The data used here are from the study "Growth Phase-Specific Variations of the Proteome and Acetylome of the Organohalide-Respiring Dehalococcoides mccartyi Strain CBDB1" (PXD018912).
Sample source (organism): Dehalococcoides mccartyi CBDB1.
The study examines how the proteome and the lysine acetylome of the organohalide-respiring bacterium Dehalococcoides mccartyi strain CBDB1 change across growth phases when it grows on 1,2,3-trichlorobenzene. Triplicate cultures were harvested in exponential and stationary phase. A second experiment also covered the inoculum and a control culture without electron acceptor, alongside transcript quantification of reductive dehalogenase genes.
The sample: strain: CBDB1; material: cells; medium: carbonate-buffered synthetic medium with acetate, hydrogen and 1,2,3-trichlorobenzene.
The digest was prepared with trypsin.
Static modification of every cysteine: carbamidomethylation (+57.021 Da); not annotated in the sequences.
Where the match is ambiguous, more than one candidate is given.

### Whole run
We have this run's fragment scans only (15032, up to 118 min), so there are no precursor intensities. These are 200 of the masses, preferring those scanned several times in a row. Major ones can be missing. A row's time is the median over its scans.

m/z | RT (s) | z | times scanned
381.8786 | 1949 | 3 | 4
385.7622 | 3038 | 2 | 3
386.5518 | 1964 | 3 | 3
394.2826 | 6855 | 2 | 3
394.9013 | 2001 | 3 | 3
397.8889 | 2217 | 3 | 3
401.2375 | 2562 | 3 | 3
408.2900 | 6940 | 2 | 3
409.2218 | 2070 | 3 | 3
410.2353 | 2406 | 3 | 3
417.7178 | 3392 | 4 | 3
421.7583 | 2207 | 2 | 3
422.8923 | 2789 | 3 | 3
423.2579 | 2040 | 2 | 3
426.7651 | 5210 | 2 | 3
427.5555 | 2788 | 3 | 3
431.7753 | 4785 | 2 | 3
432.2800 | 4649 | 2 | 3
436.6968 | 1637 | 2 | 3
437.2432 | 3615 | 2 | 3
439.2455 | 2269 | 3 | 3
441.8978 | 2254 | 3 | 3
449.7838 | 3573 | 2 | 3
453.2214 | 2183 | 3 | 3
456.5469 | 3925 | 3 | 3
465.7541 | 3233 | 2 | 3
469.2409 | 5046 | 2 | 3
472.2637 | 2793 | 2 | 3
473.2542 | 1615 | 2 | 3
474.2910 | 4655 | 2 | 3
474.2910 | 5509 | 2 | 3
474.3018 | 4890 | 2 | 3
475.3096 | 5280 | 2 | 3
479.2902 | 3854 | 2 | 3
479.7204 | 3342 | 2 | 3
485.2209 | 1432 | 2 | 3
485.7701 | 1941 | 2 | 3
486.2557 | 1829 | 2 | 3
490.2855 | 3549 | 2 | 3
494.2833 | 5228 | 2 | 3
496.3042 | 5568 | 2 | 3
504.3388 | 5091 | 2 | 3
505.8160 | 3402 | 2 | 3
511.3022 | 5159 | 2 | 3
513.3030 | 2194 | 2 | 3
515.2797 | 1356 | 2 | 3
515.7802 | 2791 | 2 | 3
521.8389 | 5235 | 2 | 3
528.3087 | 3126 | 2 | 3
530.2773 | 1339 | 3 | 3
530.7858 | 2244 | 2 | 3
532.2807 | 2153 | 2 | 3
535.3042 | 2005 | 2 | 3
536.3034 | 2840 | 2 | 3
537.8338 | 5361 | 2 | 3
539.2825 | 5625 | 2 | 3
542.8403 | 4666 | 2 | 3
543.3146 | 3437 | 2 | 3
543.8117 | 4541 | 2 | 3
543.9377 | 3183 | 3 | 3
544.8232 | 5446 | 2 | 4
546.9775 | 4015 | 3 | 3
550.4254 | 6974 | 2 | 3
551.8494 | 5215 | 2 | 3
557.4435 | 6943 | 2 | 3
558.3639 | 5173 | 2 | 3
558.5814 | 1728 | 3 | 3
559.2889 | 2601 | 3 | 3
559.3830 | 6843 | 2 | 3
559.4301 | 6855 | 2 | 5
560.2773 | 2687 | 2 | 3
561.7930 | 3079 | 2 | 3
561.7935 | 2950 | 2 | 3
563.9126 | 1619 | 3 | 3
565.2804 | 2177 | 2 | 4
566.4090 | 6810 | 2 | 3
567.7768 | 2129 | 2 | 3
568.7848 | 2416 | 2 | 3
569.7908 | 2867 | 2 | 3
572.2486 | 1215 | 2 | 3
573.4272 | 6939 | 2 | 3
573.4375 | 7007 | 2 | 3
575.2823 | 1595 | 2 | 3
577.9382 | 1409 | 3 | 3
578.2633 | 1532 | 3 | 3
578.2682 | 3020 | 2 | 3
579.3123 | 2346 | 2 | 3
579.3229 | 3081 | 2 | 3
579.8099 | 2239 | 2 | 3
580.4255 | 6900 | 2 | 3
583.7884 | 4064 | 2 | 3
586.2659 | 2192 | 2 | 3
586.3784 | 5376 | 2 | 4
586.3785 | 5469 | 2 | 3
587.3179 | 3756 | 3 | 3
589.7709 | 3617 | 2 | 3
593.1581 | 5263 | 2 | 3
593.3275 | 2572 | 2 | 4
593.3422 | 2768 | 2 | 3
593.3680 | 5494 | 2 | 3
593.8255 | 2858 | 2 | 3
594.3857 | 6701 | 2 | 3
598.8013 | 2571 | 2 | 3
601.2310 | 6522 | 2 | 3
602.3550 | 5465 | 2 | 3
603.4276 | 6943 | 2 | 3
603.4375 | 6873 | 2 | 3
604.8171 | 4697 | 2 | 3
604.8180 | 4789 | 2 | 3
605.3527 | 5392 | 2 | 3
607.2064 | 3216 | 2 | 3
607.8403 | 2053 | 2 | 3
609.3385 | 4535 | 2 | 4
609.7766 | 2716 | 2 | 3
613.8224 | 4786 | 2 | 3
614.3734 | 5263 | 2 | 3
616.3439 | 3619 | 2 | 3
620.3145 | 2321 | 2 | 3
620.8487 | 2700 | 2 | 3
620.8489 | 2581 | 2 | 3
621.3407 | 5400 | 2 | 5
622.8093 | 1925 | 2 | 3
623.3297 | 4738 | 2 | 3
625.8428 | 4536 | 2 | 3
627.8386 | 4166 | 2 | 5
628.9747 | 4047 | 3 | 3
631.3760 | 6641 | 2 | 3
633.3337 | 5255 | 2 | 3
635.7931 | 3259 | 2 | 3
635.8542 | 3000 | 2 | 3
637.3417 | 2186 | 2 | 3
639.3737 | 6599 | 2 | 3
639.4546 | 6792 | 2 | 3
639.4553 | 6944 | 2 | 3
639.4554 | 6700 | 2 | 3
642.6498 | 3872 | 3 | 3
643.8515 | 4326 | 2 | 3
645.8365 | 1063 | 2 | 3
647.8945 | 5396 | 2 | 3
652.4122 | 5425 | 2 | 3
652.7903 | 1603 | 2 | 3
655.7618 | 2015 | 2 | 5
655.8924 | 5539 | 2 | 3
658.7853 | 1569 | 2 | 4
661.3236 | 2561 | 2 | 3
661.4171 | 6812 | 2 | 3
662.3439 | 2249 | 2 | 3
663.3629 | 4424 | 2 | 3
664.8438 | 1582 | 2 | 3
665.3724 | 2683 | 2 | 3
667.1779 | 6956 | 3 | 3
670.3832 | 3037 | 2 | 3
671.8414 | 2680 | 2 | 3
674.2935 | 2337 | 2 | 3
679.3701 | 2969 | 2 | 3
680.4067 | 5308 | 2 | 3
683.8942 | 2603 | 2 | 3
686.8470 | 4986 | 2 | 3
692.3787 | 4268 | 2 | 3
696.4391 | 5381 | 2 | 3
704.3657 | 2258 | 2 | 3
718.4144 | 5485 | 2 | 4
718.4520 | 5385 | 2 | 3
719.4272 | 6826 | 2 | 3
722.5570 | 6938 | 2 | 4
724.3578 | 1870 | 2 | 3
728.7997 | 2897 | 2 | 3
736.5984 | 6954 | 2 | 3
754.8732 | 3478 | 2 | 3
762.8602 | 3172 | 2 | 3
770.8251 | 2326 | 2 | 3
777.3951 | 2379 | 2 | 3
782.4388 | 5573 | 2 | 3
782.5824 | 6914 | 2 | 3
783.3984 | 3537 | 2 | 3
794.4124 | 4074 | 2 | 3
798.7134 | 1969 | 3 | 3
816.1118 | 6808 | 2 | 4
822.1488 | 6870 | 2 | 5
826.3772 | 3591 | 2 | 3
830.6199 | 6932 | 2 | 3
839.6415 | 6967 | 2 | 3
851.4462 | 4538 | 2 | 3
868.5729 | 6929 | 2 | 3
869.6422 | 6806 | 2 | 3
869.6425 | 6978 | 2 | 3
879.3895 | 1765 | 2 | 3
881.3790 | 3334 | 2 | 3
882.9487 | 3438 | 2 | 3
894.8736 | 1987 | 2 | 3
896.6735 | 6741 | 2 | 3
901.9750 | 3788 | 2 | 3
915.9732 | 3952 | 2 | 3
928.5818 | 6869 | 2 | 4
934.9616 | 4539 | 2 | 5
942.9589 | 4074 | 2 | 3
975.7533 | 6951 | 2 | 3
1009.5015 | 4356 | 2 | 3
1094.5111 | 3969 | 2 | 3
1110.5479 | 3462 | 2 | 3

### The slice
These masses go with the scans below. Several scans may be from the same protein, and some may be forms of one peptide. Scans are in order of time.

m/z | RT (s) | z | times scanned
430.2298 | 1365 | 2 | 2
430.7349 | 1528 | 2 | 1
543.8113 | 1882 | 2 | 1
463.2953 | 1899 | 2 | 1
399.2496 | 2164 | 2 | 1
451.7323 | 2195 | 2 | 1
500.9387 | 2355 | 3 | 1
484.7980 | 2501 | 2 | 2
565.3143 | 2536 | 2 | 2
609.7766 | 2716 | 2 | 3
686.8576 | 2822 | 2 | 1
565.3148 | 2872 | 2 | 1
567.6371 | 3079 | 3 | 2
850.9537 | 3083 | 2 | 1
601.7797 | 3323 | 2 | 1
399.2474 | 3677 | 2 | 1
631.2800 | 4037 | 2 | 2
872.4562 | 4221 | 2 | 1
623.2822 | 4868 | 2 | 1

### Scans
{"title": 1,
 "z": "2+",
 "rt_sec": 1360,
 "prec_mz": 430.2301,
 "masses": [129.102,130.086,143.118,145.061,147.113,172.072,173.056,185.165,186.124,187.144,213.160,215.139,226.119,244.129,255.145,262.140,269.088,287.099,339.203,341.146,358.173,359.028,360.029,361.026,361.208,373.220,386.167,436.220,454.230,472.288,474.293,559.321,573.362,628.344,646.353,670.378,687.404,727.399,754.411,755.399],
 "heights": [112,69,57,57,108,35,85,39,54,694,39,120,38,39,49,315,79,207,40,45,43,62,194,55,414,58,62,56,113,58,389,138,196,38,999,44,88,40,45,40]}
Proposed peptide: DGNVIVDK
Conf.: 99%
Interpreted peaks: 129.102 (y1-18), 130.086 (y1-17), 145.061 (a2), 147.113 (y1), 172.072 (int GN), 173.056 (b2), 185.165 (int VI-28), 213.160 (int VI), 244.129 (y2-18), 262.140 (y2), 269.088 (b3-18), 287.099 (b3), 358.173 (a4), 361.208 (y3), 386.167 (b4), 474.293 (y4), 573.362 (y5), 670.378 (y6-17), 687.404 (y6), 727.399 (y7-17)

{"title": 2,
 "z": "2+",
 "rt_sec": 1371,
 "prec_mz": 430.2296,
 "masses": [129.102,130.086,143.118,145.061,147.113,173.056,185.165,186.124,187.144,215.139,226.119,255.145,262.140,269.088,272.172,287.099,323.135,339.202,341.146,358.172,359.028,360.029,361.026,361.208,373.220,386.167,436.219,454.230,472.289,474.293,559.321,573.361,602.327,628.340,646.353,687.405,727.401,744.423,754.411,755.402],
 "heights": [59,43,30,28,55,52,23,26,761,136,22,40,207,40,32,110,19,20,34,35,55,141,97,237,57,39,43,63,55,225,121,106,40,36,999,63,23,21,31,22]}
The same precursor as scan 1 and at about the same time. The peaks in common include that scan's b3, b4, y1, y2, y3, y4, y5 and y6.
Proposed peptide: DGNVIVDK
Conf.: 99%
Interpreted peaks: 129.102 (y1-18), 130.086 (y1-17), 145.061 (a2), 147.113 (y1), 173.056 (b2), 262.140 (y2), 269.088 (b3-18), 287.099 (b3), 358.172 (a4), 361.208 (y3), 386.167 (b4), 474.293 (y4), 573.361 (y5), 687.405 (y6), 727.401 (y7-17), 744.423 (y7)

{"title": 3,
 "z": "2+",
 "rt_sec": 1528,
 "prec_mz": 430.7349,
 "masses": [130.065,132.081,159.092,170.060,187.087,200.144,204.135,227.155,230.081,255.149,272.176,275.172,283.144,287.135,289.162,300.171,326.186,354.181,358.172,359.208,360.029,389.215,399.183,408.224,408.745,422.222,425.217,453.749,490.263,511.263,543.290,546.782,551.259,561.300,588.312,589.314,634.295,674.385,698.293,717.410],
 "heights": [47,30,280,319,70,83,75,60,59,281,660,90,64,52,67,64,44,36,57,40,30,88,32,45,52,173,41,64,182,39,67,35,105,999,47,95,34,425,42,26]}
Proposed peptide: WIATNAGK
Conf.: 99%
Interpreted peaks: 159.092 (imm(W)), 204.135 (y2), 272.176 (a2), 275.172 (y3), 287.135 (int ATN), 300.171 (b2), 358.172 (int ATNA), 389.215 (y4), 422.222 (parent-17^2), 490.263 (y5), 543.290 (y6-18), 561.300 (y6), 674.385 (y7)

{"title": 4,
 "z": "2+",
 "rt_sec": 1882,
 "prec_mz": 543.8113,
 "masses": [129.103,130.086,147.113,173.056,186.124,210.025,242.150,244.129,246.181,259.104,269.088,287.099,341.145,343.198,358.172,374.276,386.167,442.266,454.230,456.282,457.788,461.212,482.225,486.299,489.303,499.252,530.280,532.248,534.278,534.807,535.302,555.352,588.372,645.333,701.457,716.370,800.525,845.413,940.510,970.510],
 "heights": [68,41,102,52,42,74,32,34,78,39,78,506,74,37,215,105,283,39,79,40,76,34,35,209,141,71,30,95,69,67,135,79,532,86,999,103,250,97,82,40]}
Relative to scan 1, the neutral mass is about 227.16 Da heavier. Shared peaks include that scan's b2, b3, b4 and y1. Shifted by that mass: that scan's y2 to 489.303 (y4 here), y3 to 588.372 (y5 here), y4 to 701.457 (y6 here), y5 to 800.525 (y7 here).
Proposed peptide: DGNVIVDKVK
Conf.: 99%
Interpreted peaks: 129.103 (y1-18), 130.086 (y1-17), 147.113 (y1), 173.056 (b2), 244.129 (int DK), 246.181 (y2), 259.104 (a3), 269.088 (b3-18), 287.099 (b3), 343.198 (int VDK), 358.172 (a4), 374.276 (y3), 386.167 (b4), 442.266 (int VDKV), 456.282 (int IVDK), 457.788 (y8^2), 482.225 (b5-17), 486.299 (y9^2), 489.303 (y4), 499.252 (b5), 534.807 (parent-18^2), 535.302 (parent-17^2), 588.372 (y5), 701.457 (y6), 800.525 (y7), 940.510 (b9)

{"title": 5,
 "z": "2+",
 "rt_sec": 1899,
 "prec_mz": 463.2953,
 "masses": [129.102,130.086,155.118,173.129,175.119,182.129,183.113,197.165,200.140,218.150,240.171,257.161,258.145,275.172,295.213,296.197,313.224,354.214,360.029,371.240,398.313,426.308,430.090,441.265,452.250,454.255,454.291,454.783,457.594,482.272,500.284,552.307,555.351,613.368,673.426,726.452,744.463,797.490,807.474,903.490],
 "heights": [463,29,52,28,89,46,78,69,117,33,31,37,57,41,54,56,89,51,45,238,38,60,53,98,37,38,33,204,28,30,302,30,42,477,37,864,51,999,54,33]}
Proposed peptide: KALIEPVR
Conf.: 99%
Interpreted peaks: 175.119 (y1), 182.129 (b2-18), 183.113 (b2-17), 200.140 (b2), 257.161 (y2-17), 295.213 (b3-18), 296.197 (b3-17), 313.224 (b3), 354.214 (y3-17), 371.240 (y3), 398.313 (a4), 426.308 (b4), 454.291 (parent-18^2), 454.783 (parent-17^2), 482.272 (y4-18), 500.284 (y4), 555.351 (b5), 613.368 (y5), 726.452 (y6), 797.490 (y7)

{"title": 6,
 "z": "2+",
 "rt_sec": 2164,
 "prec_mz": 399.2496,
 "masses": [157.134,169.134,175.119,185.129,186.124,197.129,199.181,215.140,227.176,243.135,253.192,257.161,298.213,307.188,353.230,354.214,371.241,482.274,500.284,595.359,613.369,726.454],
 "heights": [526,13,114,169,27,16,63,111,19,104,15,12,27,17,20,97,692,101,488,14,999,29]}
Compared with scan 5, this peptide measures about 128.09 Da lighter. Shared peaks include that scan's y1, y3, y4, y5 and y6. Shifted by that mass: scan 5's b3 to 185.129 (b2 here), b4 to 298.213 (b3 here).
Proposed peptide: ALIEPVR
Conf.: 99%
Interpreted peaks: 157.134 (a2), 169.134 (int PV-28), 175.119 (y1), 185.129 (b2), 197.129 (int PV), 199.181 (int LI-28), 215.140 (int IE-28), 227.176 (int LI), 243.135 (int IE), 257.161 (y2-17), 298.213 (b3), 307.188 (y5^2), 353.230 (y3-18), 354.214 (y3-17), 371.241 (y3), 482.274 (y4-18), 500.284 (y4), 595.359 (y5-18), 613.369 (y5), 726.454 (y6)

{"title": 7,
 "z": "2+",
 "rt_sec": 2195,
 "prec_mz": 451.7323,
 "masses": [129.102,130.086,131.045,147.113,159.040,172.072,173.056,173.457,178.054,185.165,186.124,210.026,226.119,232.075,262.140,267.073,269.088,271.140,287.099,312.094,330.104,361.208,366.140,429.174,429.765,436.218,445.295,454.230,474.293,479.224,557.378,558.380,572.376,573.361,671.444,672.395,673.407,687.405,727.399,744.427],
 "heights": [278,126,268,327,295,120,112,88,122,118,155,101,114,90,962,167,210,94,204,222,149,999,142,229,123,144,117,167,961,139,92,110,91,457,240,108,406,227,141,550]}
Against scan 1, this peptide measures about 43.00 Da heavier. Recurring here: that scan's y1, y2, y3, y4, y5 and y6. Shifted by that mass: scan 1's b3 to 330.104, b4 to 429.174.
Proposed peptide: (+43.01)-DGNVIVDK
Conf.: 90%
Interpreted peaks: 129.102 (y1-18), 130.086 (y1-17), 131.045 (a1), 147.113 (y1), 159.040 (b1), 172.072 (int GN), 262.140 (y2), 271.140 (int GNV), 312.094 (b3-18), 330.104 (b3), 361.208 (y3), 429.174 (b4), 474.293 (y4), 573.361 (y5), 687.405 (y6), 727.399 (y7-17), 744.427 (y7)

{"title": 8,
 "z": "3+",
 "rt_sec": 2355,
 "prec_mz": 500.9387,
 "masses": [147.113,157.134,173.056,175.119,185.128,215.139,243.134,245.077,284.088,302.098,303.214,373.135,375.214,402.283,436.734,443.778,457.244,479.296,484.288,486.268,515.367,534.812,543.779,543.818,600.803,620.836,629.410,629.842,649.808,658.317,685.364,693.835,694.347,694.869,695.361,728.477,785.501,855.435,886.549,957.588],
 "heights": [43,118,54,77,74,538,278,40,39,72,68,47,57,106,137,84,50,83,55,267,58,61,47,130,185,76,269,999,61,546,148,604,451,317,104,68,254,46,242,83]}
Proposed peptide: LEGDEATGVNIVRK
Conf.: 99%
Interpreted peaks: 147.113 (y1), 173.056 (int GD), 215.139 (a2), 243.134 (b2), 245.077 (int DE), 284.088 (int EGD-18), 302.098 (int EGD), 303.214 (y2), 373.135 (int GDEA), 402.283 (y3), 443.778 (y8^2), 479.296 (y9^2), 515.367 (y4), 534.812 (y10-18^2), 543.818 (y10^2), 620.836 (y12-18^2), 629.410 (y5), 629.842 (y12^2), 685.364 (y13-18^2), 728.477 (y6), 785.501 (y7), 886.549 (y8), 957.588 (y9)

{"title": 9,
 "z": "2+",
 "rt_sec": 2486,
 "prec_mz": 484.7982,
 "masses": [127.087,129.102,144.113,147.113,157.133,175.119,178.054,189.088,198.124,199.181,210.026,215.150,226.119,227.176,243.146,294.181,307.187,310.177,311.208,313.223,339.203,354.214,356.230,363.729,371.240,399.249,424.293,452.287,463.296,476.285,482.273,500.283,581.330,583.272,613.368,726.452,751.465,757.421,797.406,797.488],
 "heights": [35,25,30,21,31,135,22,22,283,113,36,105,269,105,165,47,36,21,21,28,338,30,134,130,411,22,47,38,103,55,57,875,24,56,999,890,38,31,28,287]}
Relative to scan 5, this peptide measures about 43.01 Da heavier. The peaks in common include scan 5's y1, y3, y4, y5, y6 and y7. Moved by the same mass: that scan's b2 to 243.146, b3 to 356.230.
Proposed peptide: K(+43.01)ALIEPVR
Conf.: 60%
Also possible: (+43.01)-KALIEPVR (confidence 30%)
Interpreted peaks, assuming the first: 144.113 (a1), 175.119 (y1), 199.181 (int LI-28), 215.150 (a2), 226.119 (b2-17), 227.176 (int LI), 243.146 (b2), 307.187 (y5^2), 339.203 (b3-17), 354.214 (y3-17), 356.230 (b3), 363.729 (y6^2), 371.240 (y3), 399.249 (y7^2), 452.287 (b4-17), 476.285 (parent-17^2), 482.273 (y4-18), 500.283 (y4), 581.330 (b5-17), 613.368 (y5), 726.452 (y6), 797.488 (y7)

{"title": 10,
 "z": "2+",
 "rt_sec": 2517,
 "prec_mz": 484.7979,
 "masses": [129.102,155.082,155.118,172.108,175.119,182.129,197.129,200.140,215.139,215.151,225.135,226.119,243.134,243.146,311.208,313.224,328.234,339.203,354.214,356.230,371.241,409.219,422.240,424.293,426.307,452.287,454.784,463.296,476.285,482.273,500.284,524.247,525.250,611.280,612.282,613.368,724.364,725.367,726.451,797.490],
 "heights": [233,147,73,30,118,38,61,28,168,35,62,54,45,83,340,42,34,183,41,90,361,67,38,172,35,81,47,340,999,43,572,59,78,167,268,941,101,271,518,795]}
Compared with scan 5, the neutral mass is about 43.01 Da heavier. Recurring here: that scan's y1, y3, y4, y5, y6 and y7. Moved by the same mass: that scan's b2 to 243.146, b3 to 356.230.
Proposed peptide: (+43.01)-KALIEPVR
Conf.: 90%
Interpreted peaks: 172.108 (b1), 175.119 (y1), 197.129 (int PV), 215.139 (int IE-28), 215.151 (a2), 225.135 (b2-18), 226.119 (b2-17), 243.134 (int IE), 243.146 (b2), 328.234 (a3), 339.203 (b3-17), 354.214 (y3-17), 356.230 (b3), 371.241 (y3), 452.287 (b4-17), 476.285 (parent-17^2), 482.273 (y4-18), 500.284 (y4), 613.368 (y5), 726.451 (y6), 797.490 (y7)

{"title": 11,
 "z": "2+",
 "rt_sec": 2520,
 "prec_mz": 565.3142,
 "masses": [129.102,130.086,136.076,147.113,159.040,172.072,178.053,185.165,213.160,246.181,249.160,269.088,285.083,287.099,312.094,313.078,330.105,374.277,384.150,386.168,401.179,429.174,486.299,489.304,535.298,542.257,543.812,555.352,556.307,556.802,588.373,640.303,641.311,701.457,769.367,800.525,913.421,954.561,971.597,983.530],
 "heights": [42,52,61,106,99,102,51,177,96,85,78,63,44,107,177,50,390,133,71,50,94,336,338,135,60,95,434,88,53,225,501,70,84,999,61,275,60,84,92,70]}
Compared with scan 4, this peptide measures about 43.01 Da heavier. Shared peaks include scan 4's y1, y2, y3, y4, y5, y6, y7 and y9^2. Moved by the same mass: scan 4's b3 to 330.105, b4 to 429.174, b5 to 542.257.
Proposed peptide: (+43.01)-DGNVIVDKVK
Conf.: 90%
Interpreted peaks: 129.102 (y1-18), 130.086 (y1-17), 147.113 (y1), 159.040 (b1), 172.072 (int GN), 185.165 (int VI-28), 213.160 (int VI), 246.181 (y2), 312.094 (b3-18), 313.078 (b3-17), 330.105 (b3), 374.277 (y3), 401.179 (a4), 429.174 (b4), 486.299 (y9^2), 489.304 (y4), 542.257 (b5), 556.307 (parent-18^2), 556.802 (parent-17^2), 588.373 (y5), 701.457 (y6), 800.525 (y7), 954.561 (y9-17), 971.597 (y9)

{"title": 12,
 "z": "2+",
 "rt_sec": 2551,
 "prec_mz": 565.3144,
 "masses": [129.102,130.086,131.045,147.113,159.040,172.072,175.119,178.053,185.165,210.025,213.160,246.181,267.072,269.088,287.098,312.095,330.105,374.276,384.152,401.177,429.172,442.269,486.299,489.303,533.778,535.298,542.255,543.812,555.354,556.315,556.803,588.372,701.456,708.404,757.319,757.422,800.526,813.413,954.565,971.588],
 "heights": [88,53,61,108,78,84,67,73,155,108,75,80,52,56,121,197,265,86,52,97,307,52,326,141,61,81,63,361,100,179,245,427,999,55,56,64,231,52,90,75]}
Same precursor as scan 11. The peaks in common include that scan's y2, y3, y4, y5, y6, y7, y9 and y9^2.
Proposed peptide: (+43.01)-DGNVIVDKVK
Conf.: 90%
Interpreted peaks: 129.102 (y1-18), 130.086 (y1-17), 131.045 (a1), 147.113 (y1), 159.040 (b1), 172.072 (int GN), 185.165 (int VI-28), 213.160 (int VI), 246.181 (y2), 312.095 (b3-18), 330.105 (b3), 374.276 (y3), 401.177 (a4), 429.172 (b4), 442.269 (int VDKV), 486.299 (y9^2), 489.303 (y4), 542.255 (b5), 556.803 (parent-17^2), 588.372 (y5), 701.456 (y6), 800.526 (y7), 954.565 (y9-17), 971.588 (y9)

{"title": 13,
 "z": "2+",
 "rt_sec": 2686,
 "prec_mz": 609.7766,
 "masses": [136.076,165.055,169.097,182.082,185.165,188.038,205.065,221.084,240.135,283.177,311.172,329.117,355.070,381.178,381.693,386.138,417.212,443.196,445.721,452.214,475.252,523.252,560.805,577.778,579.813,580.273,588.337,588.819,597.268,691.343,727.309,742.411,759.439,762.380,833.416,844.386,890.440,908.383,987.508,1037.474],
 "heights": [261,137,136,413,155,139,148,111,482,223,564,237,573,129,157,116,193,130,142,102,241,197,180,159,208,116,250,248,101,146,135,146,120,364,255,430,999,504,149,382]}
Proposed peptide: APAAPGPEAAGM(+15.99)Y
Conf.: 98%
Interpreted peaks: 136.076 (imm(Y)), 169.097 (b2), 182.082 (y1), 205.065 (int GM(+15.99)), 240.135 (b3), 283.177 (a4), 311.172 (b4), 329.117 (y2), 381.178 (int PGPE), 386.138 (y3), 452.214 (int PGPEA), 523.252 (int PGPEAA), 577.778 (parent-64^2), 691.343 (b8), 762.380 (b9), 833.416 (b10), 844.386 (y9-64), 890.440 (b11), 908.383 (y9), 1037.474 (b12)

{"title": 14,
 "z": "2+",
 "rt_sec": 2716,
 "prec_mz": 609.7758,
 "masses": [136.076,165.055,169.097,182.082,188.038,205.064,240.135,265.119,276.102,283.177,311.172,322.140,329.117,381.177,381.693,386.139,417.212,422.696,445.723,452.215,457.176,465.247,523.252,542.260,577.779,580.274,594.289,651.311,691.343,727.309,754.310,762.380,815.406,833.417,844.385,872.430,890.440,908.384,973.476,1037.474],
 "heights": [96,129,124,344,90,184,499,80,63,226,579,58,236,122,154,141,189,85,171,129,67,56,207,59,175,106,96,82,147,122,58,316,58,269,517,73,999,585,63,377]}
The same precursor as scan 13. The peaks in common include that scan's b9, b10, b11, b12, y1, y2, y3 and y9.
Proposed peptide: APAAPGPEAAGM(+15.99)Y
Conf.: 98%
Interpreted peaks: 136.076 (imm(Y)), 169.097 (b2), 182.082 (y1), 205.064 (int GM(+15.99)), 240.135 (b3), 265.119 (y2-64), 276.102 (int AGM(+15.99)), 283.177 (a4), 311.172 (b4), 322.140 (y3-64), 329.117 (y2), 381.177 (int PGPE), 386.139 (y3), 452.215 (int PGPEA), 457.176 (y4), 465.247 (b6), 523.252 (int PGPEAA), 577.779 (parent-64^2), 691.343 (b8), 754.310 (y7), 762.380 (b9), 815.406 (b10-18), 833.417 (b10), 844.385 (y9-64), 872.430 (b11-18), 890.440 (b11), 908.384 (y9), 973.476 (b12-64), 1037.474 (b12)

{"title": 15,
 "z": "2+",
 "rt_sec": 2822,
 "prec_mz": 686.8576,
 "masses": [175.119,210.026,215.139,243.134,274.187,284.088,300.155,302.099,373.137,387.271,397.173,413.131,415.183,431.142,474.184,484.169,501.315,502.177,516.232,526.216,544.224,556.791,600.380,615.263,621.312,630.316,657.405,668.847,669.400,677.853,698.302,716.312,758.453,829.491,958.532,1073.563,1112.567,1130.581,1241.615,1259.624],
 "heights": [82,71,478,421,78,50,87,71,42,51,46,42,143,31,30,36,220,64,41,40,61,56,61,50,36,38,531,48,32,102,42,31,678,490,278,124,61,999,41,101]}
Against scan 8, the neutral mass is about 128.09 Da lighter. Recurring here: scan 8's b2. Shifted by that mass: that scan's y2 to 175.119 (y1 here), y3 to 274.187 (y2 here), y4 to 387.271 (y3 here), y5 to 501.315 (y4 here), y6 to 600.380 (y5 here).
Proposed peptide: LEGDEATGVNIVR
Conf.: 99%
Interpreted peaks: 175.119 (y1), 215.139 (a2), 243.134 (b2), 274.187 (y2), 284.088 (int EGD-18), 300.155 (b3), 302.099 (int EGD), 373.137 (int GDEA), 387.271 (y3), 397.173 (b4-18), 415.183 (b4), 431.142 (int EGDE), 501.315 (y4), 516.232 (a5), 526.216 (b5-18), 544.224 (b5), 556.791 (y11-18^2), 600.380 (y5), 615.263 (b6), 621.312 (y12-18^2), 630.316 (y12^2), 657.405 (y6), 677.853 (parent-18^2), 698.302 (b7-18), 716.312 (b7), 758.453 (y7), 829.491 (y8), 958.532 (y9), 1073.563 (y10), 1112.567 (y11-18), 1130.581 (y11), 1241.615 (y12-18), 1259.624 (y12)

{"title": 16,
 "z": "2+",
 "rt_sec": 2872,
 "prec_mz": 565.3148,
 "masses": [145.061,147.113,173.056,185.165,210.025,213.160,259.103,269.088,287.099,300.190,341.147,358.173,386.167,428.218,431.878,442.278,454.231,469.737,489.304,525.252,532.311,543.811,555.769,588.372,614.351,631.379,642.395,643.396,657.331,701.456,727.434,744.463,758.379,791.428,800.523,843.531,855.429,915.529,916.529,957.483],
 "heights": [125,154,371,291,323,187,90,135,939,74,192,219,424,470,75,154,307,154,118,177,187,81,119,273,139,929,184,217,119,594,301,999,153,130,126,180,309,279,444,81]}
Compared with scan 4, this peptide measures about 43.01 Da heavier. Recurring here: scan 4's b2, b3, b4 and y1. Shifted by that mass: scan 4's y4 to 532.311, y5 to 631.379, y6 to 744.463, y7 to 843.531.
Proposed peptide: DGNVIVDK(+43.01)VK
Conf.: 80%
Also possible: DGNVIVDKVK(+43.01) (confidence 10%)
Interpreted peaks, assuming the first: 145.061 (a2), 147.113 (y1), 173.056 (b2), 185.165 (int VI-28), 213.160 (int VI), 259.103 (a3), 269.088 (b3-18), 287.099 (b3), 358.173 (a4), 386.167 (b4), 532.311 (y4), 614.351 (y5-17), 631.379 (y5), 727.434 (y6-17), 744.463 (y6), 843.531 (y7)

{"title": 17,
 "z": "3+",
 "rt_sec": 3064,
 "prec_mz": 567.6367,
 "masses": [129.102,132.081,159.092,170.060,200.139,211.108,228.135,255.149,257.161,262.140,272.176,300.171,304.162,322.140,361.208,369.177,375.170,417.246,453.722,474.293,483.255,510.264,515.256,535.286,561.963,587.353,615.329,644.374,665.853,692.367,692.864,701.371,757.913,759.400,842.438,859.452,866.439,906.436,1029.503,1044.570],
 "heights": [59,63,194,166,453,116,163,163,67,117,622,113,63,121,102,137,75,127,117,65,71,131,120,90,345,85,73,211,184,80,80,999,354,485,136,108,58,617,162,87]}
Against scan 1, this peptide measures about 841.44 Da heavier. Shared peaks include scan 1's y2, y3 and y4.
Proposed peptide: WIATNAGKDGNVIVDK
Conf.: 99%
Interpreted peaks: 129.102 (y1-18), 159.092 (imm(W)), 257.161 (int AGK), 262.140 (y2), 272.176 (a2), 300.171 (b2), 361.208 (y3), 474.293 (y4), 561.963 (parent-17^3), 615.329 (y12^2), 665.853 (y13^2), 692.367 (y14-18^2), 692.864 (y14-17^2), 701.371 (y14^2), 757.913 (y15^2), 859.452 (y8), 1044.570 (y10)

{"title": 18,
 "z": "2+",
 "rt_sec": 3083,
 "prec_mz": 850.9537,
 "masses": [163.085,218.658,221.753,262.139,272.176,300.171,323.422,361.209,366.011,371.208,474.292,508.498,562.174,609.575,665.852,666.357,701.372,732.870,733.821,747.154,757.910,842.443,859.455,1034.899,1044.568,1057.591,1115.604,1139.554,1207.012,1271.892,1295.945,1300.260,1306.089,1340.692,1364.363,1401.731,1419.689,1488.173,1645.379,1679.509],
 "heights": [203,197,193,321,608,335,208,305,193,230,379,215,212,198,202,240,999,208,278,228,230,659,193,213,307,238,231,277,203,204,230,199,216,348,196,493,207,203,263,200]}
The same neutral mass as scan 17, at another charge and at about the same time. The peaks in common include that scan's y2, y3, y4, y8, y10, y13^2, y14^2 and y15^2.
Proposed peptide: WIATNAGKDGNVIVDK
Conf.: 99%
Interpreted peaks: 262.139 (y2), 272.176 (a2), 300.171 (b2), 361.209 (y3), 371.208 (b3), 474.292 (y4), 665.852 (y13^2), 666.357 (y13^2 iso1), 701.372 (y14^2), 757.910 (y15^2), 842.443 (b8), 859.455 (y8), 1044.568 (y10), 1115.604 (y11), 1340.692 (b13), 1401.731 (y14)

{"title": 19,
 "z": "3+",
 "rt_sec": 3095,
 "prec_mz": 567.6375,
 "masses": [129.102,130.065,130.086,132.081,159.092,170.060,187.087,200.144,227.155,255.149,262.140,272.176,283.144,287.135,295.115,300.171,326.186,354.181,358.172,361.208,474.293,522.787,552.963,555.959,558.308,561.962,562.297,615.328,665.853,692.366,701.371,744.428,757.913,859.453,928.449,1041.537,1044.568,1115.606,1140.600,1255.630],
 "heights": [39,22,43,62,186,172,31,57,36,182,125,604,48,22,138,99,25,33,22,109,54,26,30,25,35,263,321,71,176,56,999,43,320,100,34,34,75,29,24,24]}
The same neutral mass as scan 18, in a different charge state and at about the same time. Shared peaks include that scan's y3, y4, y8, y10, y11, y13^2, y14^2 and y15^2.
Proposed peptide: WIATNAGKDGNVIVDK
Conf.: 99%
Interpreted peaks: 129.102 (y1-18), 130.086 (y1-17), 159.092 (imm(W)), 262.140 (y2), 272.176 (a2), 287.135 (int ATN), 300.171 (b2), 358.172 (int ATNA), 361.208 (y3), 474.293 (y4), 522.787 (y10^2), 558.308 (y11^2), 561.962 (parent-17^3), 562.297 (parent-17^3 iso1), 615.328 (y12^2), 665.853 (y13^2), 692.366 (y14-18^2), 701.371 (y14^2), 744.428 (y7), 757.913 (y15^2), 859.453 (y8), 1044.568 (y10), 1115.606 (y11)

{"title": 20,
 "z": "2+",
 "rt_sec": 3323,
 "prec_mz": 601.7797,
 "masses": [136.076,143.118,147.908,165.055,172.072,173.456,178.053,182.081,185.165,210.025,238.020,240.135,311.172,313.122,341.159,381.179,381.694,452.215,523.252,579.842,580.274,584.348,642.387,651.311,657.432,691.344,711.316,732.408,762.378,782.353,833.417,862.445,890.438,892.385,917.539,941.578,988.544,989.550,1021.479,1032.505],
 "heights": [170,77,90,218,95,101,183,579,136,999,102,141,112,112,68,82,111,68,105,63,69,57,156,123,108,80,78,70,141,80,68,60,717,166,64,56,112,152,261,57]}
Relative to scan 14, this peptide measures about 15.99 Da lighter. The peaks in common include that scan's b3, b4, b8, b9, b10, b11 and y1. Shifted by that mass: scan 14's b12 to 1021.479, y2 to 313.122, y9 to 892.385.
Proposed peptide: APAAPGPEAAGMY
Conf.: 99%
Interpreted peaks: 136.076 (imm(Y)), 182.081 (y1), 240.135 (b3), 311.172 (b4), 313.122 (y2), 381.179 (int PGPE), 452.215 (int PGPEA), 523.252 (int PGPEAA), 691.344 (b8), 762.378 (b9), 833.417 (b10), 862.445 (a11), 890.438 (b11), 892.385 (y9), 1021.479 (b12)

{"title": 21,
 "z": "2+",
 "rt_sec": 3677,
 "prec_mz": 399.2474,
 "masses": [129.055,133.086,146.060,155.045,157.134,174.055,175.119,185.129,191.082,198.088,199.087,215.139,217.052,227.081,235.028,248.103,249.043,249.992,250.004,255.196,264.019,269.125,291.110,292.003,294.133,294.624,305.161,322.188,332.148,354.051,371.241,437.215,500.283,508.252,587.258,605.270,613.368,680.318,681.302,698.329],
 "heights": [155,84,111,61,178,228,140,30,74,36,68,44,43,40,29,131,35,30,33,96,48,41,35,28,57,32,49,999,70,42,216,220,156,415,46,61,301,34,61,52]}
Same precursor as scan 6, but 25 min later. Recurring here: scan 6's b2, y1, y3, y4 and y5.
Proposed peptide: ALIEPVR
Conf.: 95%
Interpreted peaks: 157.134 (a2), 175.119 (y1), 185.129 (b2), 371.241 (y3), 500.283 (y4), 613.368 (y5)

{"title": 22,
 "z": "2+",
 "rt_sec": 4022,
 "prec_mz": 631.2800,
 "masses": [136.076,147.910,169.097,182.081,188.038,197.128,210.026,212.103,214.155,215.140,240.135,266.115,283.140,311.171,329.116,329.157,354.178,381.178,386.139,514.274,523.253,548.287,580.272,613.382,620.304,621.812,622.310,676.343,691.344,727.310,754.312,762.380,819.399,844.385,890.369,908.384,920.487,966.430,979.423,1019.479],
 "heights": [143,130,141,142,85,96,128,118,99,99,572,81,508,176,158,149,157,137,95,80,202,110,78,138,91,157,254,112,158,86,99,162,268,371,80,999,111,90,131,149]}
Compared with scan 13, the neutral mass is about 43.01 Da heavier. The peaks in common include that scan's y1, y2, y3 and y9. Shifted by that mass: scan 13's b2 to 212.103, b3 to 283.140, b4 to 354.178.
Proposed peptide: (+43.01)-APAAPGPEAAGM(+15.99)Y
Conf.: 85%
Interpreted peaks: 136.076 (imm(Y)), 182.081 (y1), 212.103 (b2), 240.135 (int PAA), 283.140 (b3), 329.116 (y2), 354.178 (b4), 381.178 (int PGPE), 386.139 (y3), 523.253 (int PGPEAA), 754.312 (y7), 844.385 (y9-64), 890.369 (y9-18), 908.384 (y9), 979.423 (y10)

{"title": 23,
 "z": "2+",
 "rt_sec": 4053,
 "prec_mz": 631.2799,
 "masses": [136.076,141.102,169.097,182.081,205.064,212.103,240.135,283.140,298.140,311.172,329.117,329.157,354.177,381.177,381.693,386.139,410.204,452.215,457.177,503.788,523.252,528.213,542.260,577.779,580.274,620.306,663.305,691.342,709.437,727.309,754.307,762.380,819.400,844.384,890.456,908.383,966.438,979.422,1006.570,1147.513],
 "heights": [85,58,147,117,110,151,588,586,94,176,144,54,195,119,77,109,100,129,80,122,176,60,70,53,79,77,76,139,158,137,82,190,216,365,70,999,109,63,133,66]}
Same precursor as scan 22. The peaks in common include that scan's b3, b4, y1, y2, y3, y7, y9 and y10.
Proposed peptide: (+43.01)-APAAPGPEAAGM(+15.99)Y
Conf.: 85%
Interpreted peaks: 136.076 (imm(Y)), 141.102 (int PA-28), 169.097 (int PA), 182.081 (y1), 205.064 (int GM(+15.99)), 212.103 (b2), 240.135 (int PAA), 283.140 (b3), 298.140 (int PEA), 329.117 (y2), 354.177 (b4), 381.177 (int PGPE), 386.139 (y3), 452.215 (int PGPEA), 457.177 (y4), 523.252 (int PGPEAA), 528.213 (y5), 754.307 (y7), 844.384 (y9-64), 908.383 (y9), 979.422 (y10), 1147.513 (y12)

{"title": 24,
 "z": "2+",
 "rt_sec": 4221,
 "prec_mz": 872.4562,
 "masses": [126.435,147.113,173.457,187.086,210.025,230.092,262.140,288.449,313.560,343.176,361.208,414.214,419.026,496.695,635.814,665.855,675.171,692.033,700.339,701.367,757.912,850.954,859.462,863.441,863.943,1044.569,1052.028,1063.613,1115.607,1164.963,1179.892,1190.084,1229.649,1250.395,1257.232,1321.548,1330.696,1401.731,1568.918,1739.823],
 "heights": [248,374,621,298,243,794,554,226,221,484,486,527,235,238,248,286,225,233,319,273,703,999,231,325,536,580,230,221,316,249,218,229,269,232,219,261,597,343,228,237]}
Against scan 18, the neutral mass is about 43.00 Da heavier. Recurring here: scan 18's y2, y3, y10, y11, y13^2, y14, y14^2 and y15^2. Moved by the same mass: scan 18's b2 to 343.176, b3 to 414.214.
Proposed peptide: (+43.01)-WIATNAGKDGNVIVDK
Conf.: 90%
Interpreted peaks: 147.113 (y1), 230.092 (b1), 262.140 (y2), 343.176 (b2), 361.208 (y3), 414.214 (b3), 635.814 (b12^2), 665.855 (y13^2), 700.339 (b6), 701.367 (y14^2), 757.912 (y15^2), 863.943 (parent-17^2), 1044.569 (y10), 1115.607 (y11), 1229.649 (y12), 1330.696 (y13), 1401.731 (y14)

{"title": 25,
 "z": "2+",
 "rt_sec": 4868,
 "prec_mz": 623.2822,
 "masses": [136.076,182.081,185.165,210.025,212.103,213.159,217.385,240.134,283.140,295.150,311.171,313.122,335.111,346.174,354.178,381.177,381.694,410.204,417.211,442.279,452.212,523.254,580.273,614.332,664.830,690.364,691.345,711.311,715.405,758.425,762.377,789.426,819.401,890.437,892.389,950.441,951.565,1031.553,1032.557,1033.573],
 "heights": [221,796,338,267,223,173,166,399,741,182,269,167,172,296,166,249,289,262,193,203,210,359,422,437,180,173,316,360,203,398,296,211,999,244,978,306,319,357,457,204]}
Proposed peptide: (+43.01)-APAAPGPEAAGMY
Conf.: 30%
Interpreted peaks: 136.076 (imm(Y)), 182.081 (y1), 212.103 (b2), 240.134 (int PAA), 283.140 (b3), 313.122 (y2), 354.178 (b4), 381.177 (int PGPE), 452.212 (int PGPEA), 523.254 (int PGPEAA), 892.389 (y9)

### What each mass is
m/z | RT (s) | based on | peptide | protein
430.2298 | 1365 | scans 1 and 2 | DGNVIVDK | groEL
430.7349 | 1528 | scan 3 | WIATNAGK | groEL
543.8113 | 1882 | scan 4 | DGNVIVDKVK | groEL
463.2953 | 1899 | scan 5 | KALIEPVR | groEL
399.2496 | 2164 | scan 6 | ALIEPVR | groEL
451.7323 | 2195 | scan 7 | (+43.01)-DGNVIVDK | groEL
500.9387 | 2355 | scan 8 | LEGDEATGVNIVRK | groEL
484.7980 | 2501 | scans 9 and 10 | (+43.01)-KALIEPVR | groEL
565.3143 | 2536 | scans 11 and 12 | (+43.01)-DGNVIVDKVK | groEL
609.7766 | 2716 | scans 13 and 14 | APAAPGPEAAGM(+15.99)Y | groEL
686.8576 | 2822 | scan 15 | LEGDEATGVNIVR | groEL
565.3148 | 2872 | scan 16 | DGNVIVDK(+43.01)VK (site uncertain) | groEL
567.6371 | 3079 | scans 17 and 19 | WIATNAGKDGNVIVDK | groEL
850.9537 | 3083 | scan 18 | WIATNAGKDGNVIVDK | groEL
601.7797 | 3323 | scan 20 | APAAPGPEAAGMY | groEL
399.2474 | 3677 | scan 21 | ALIEPVR | groEL
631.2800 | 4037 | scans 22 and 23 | (+43.01)-APAAPGPEAAGM(+15.99)Y | groEL
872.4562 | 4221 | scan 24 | (+43.01)-WIATNAGKDGNVIVDK | groEL
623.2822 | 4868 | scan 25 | (+43.01)-APAAPGPEAAGMY (only a guess) | groEL, if the peptide is right

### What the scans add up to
- Scans 1, 2, 3, 4, 5, 6, 7, 8, 9, 10, 11, 12, 13, 14, 15, 16, 17, 18, 19, 20, 21, 22, 23 and 24: 9 peptides of Chaperonin GroEL (groEL, Q3ZYW8). These scans cover residues 429-467 and 525-537 of its 537 residues. Scan 25 may belong here too.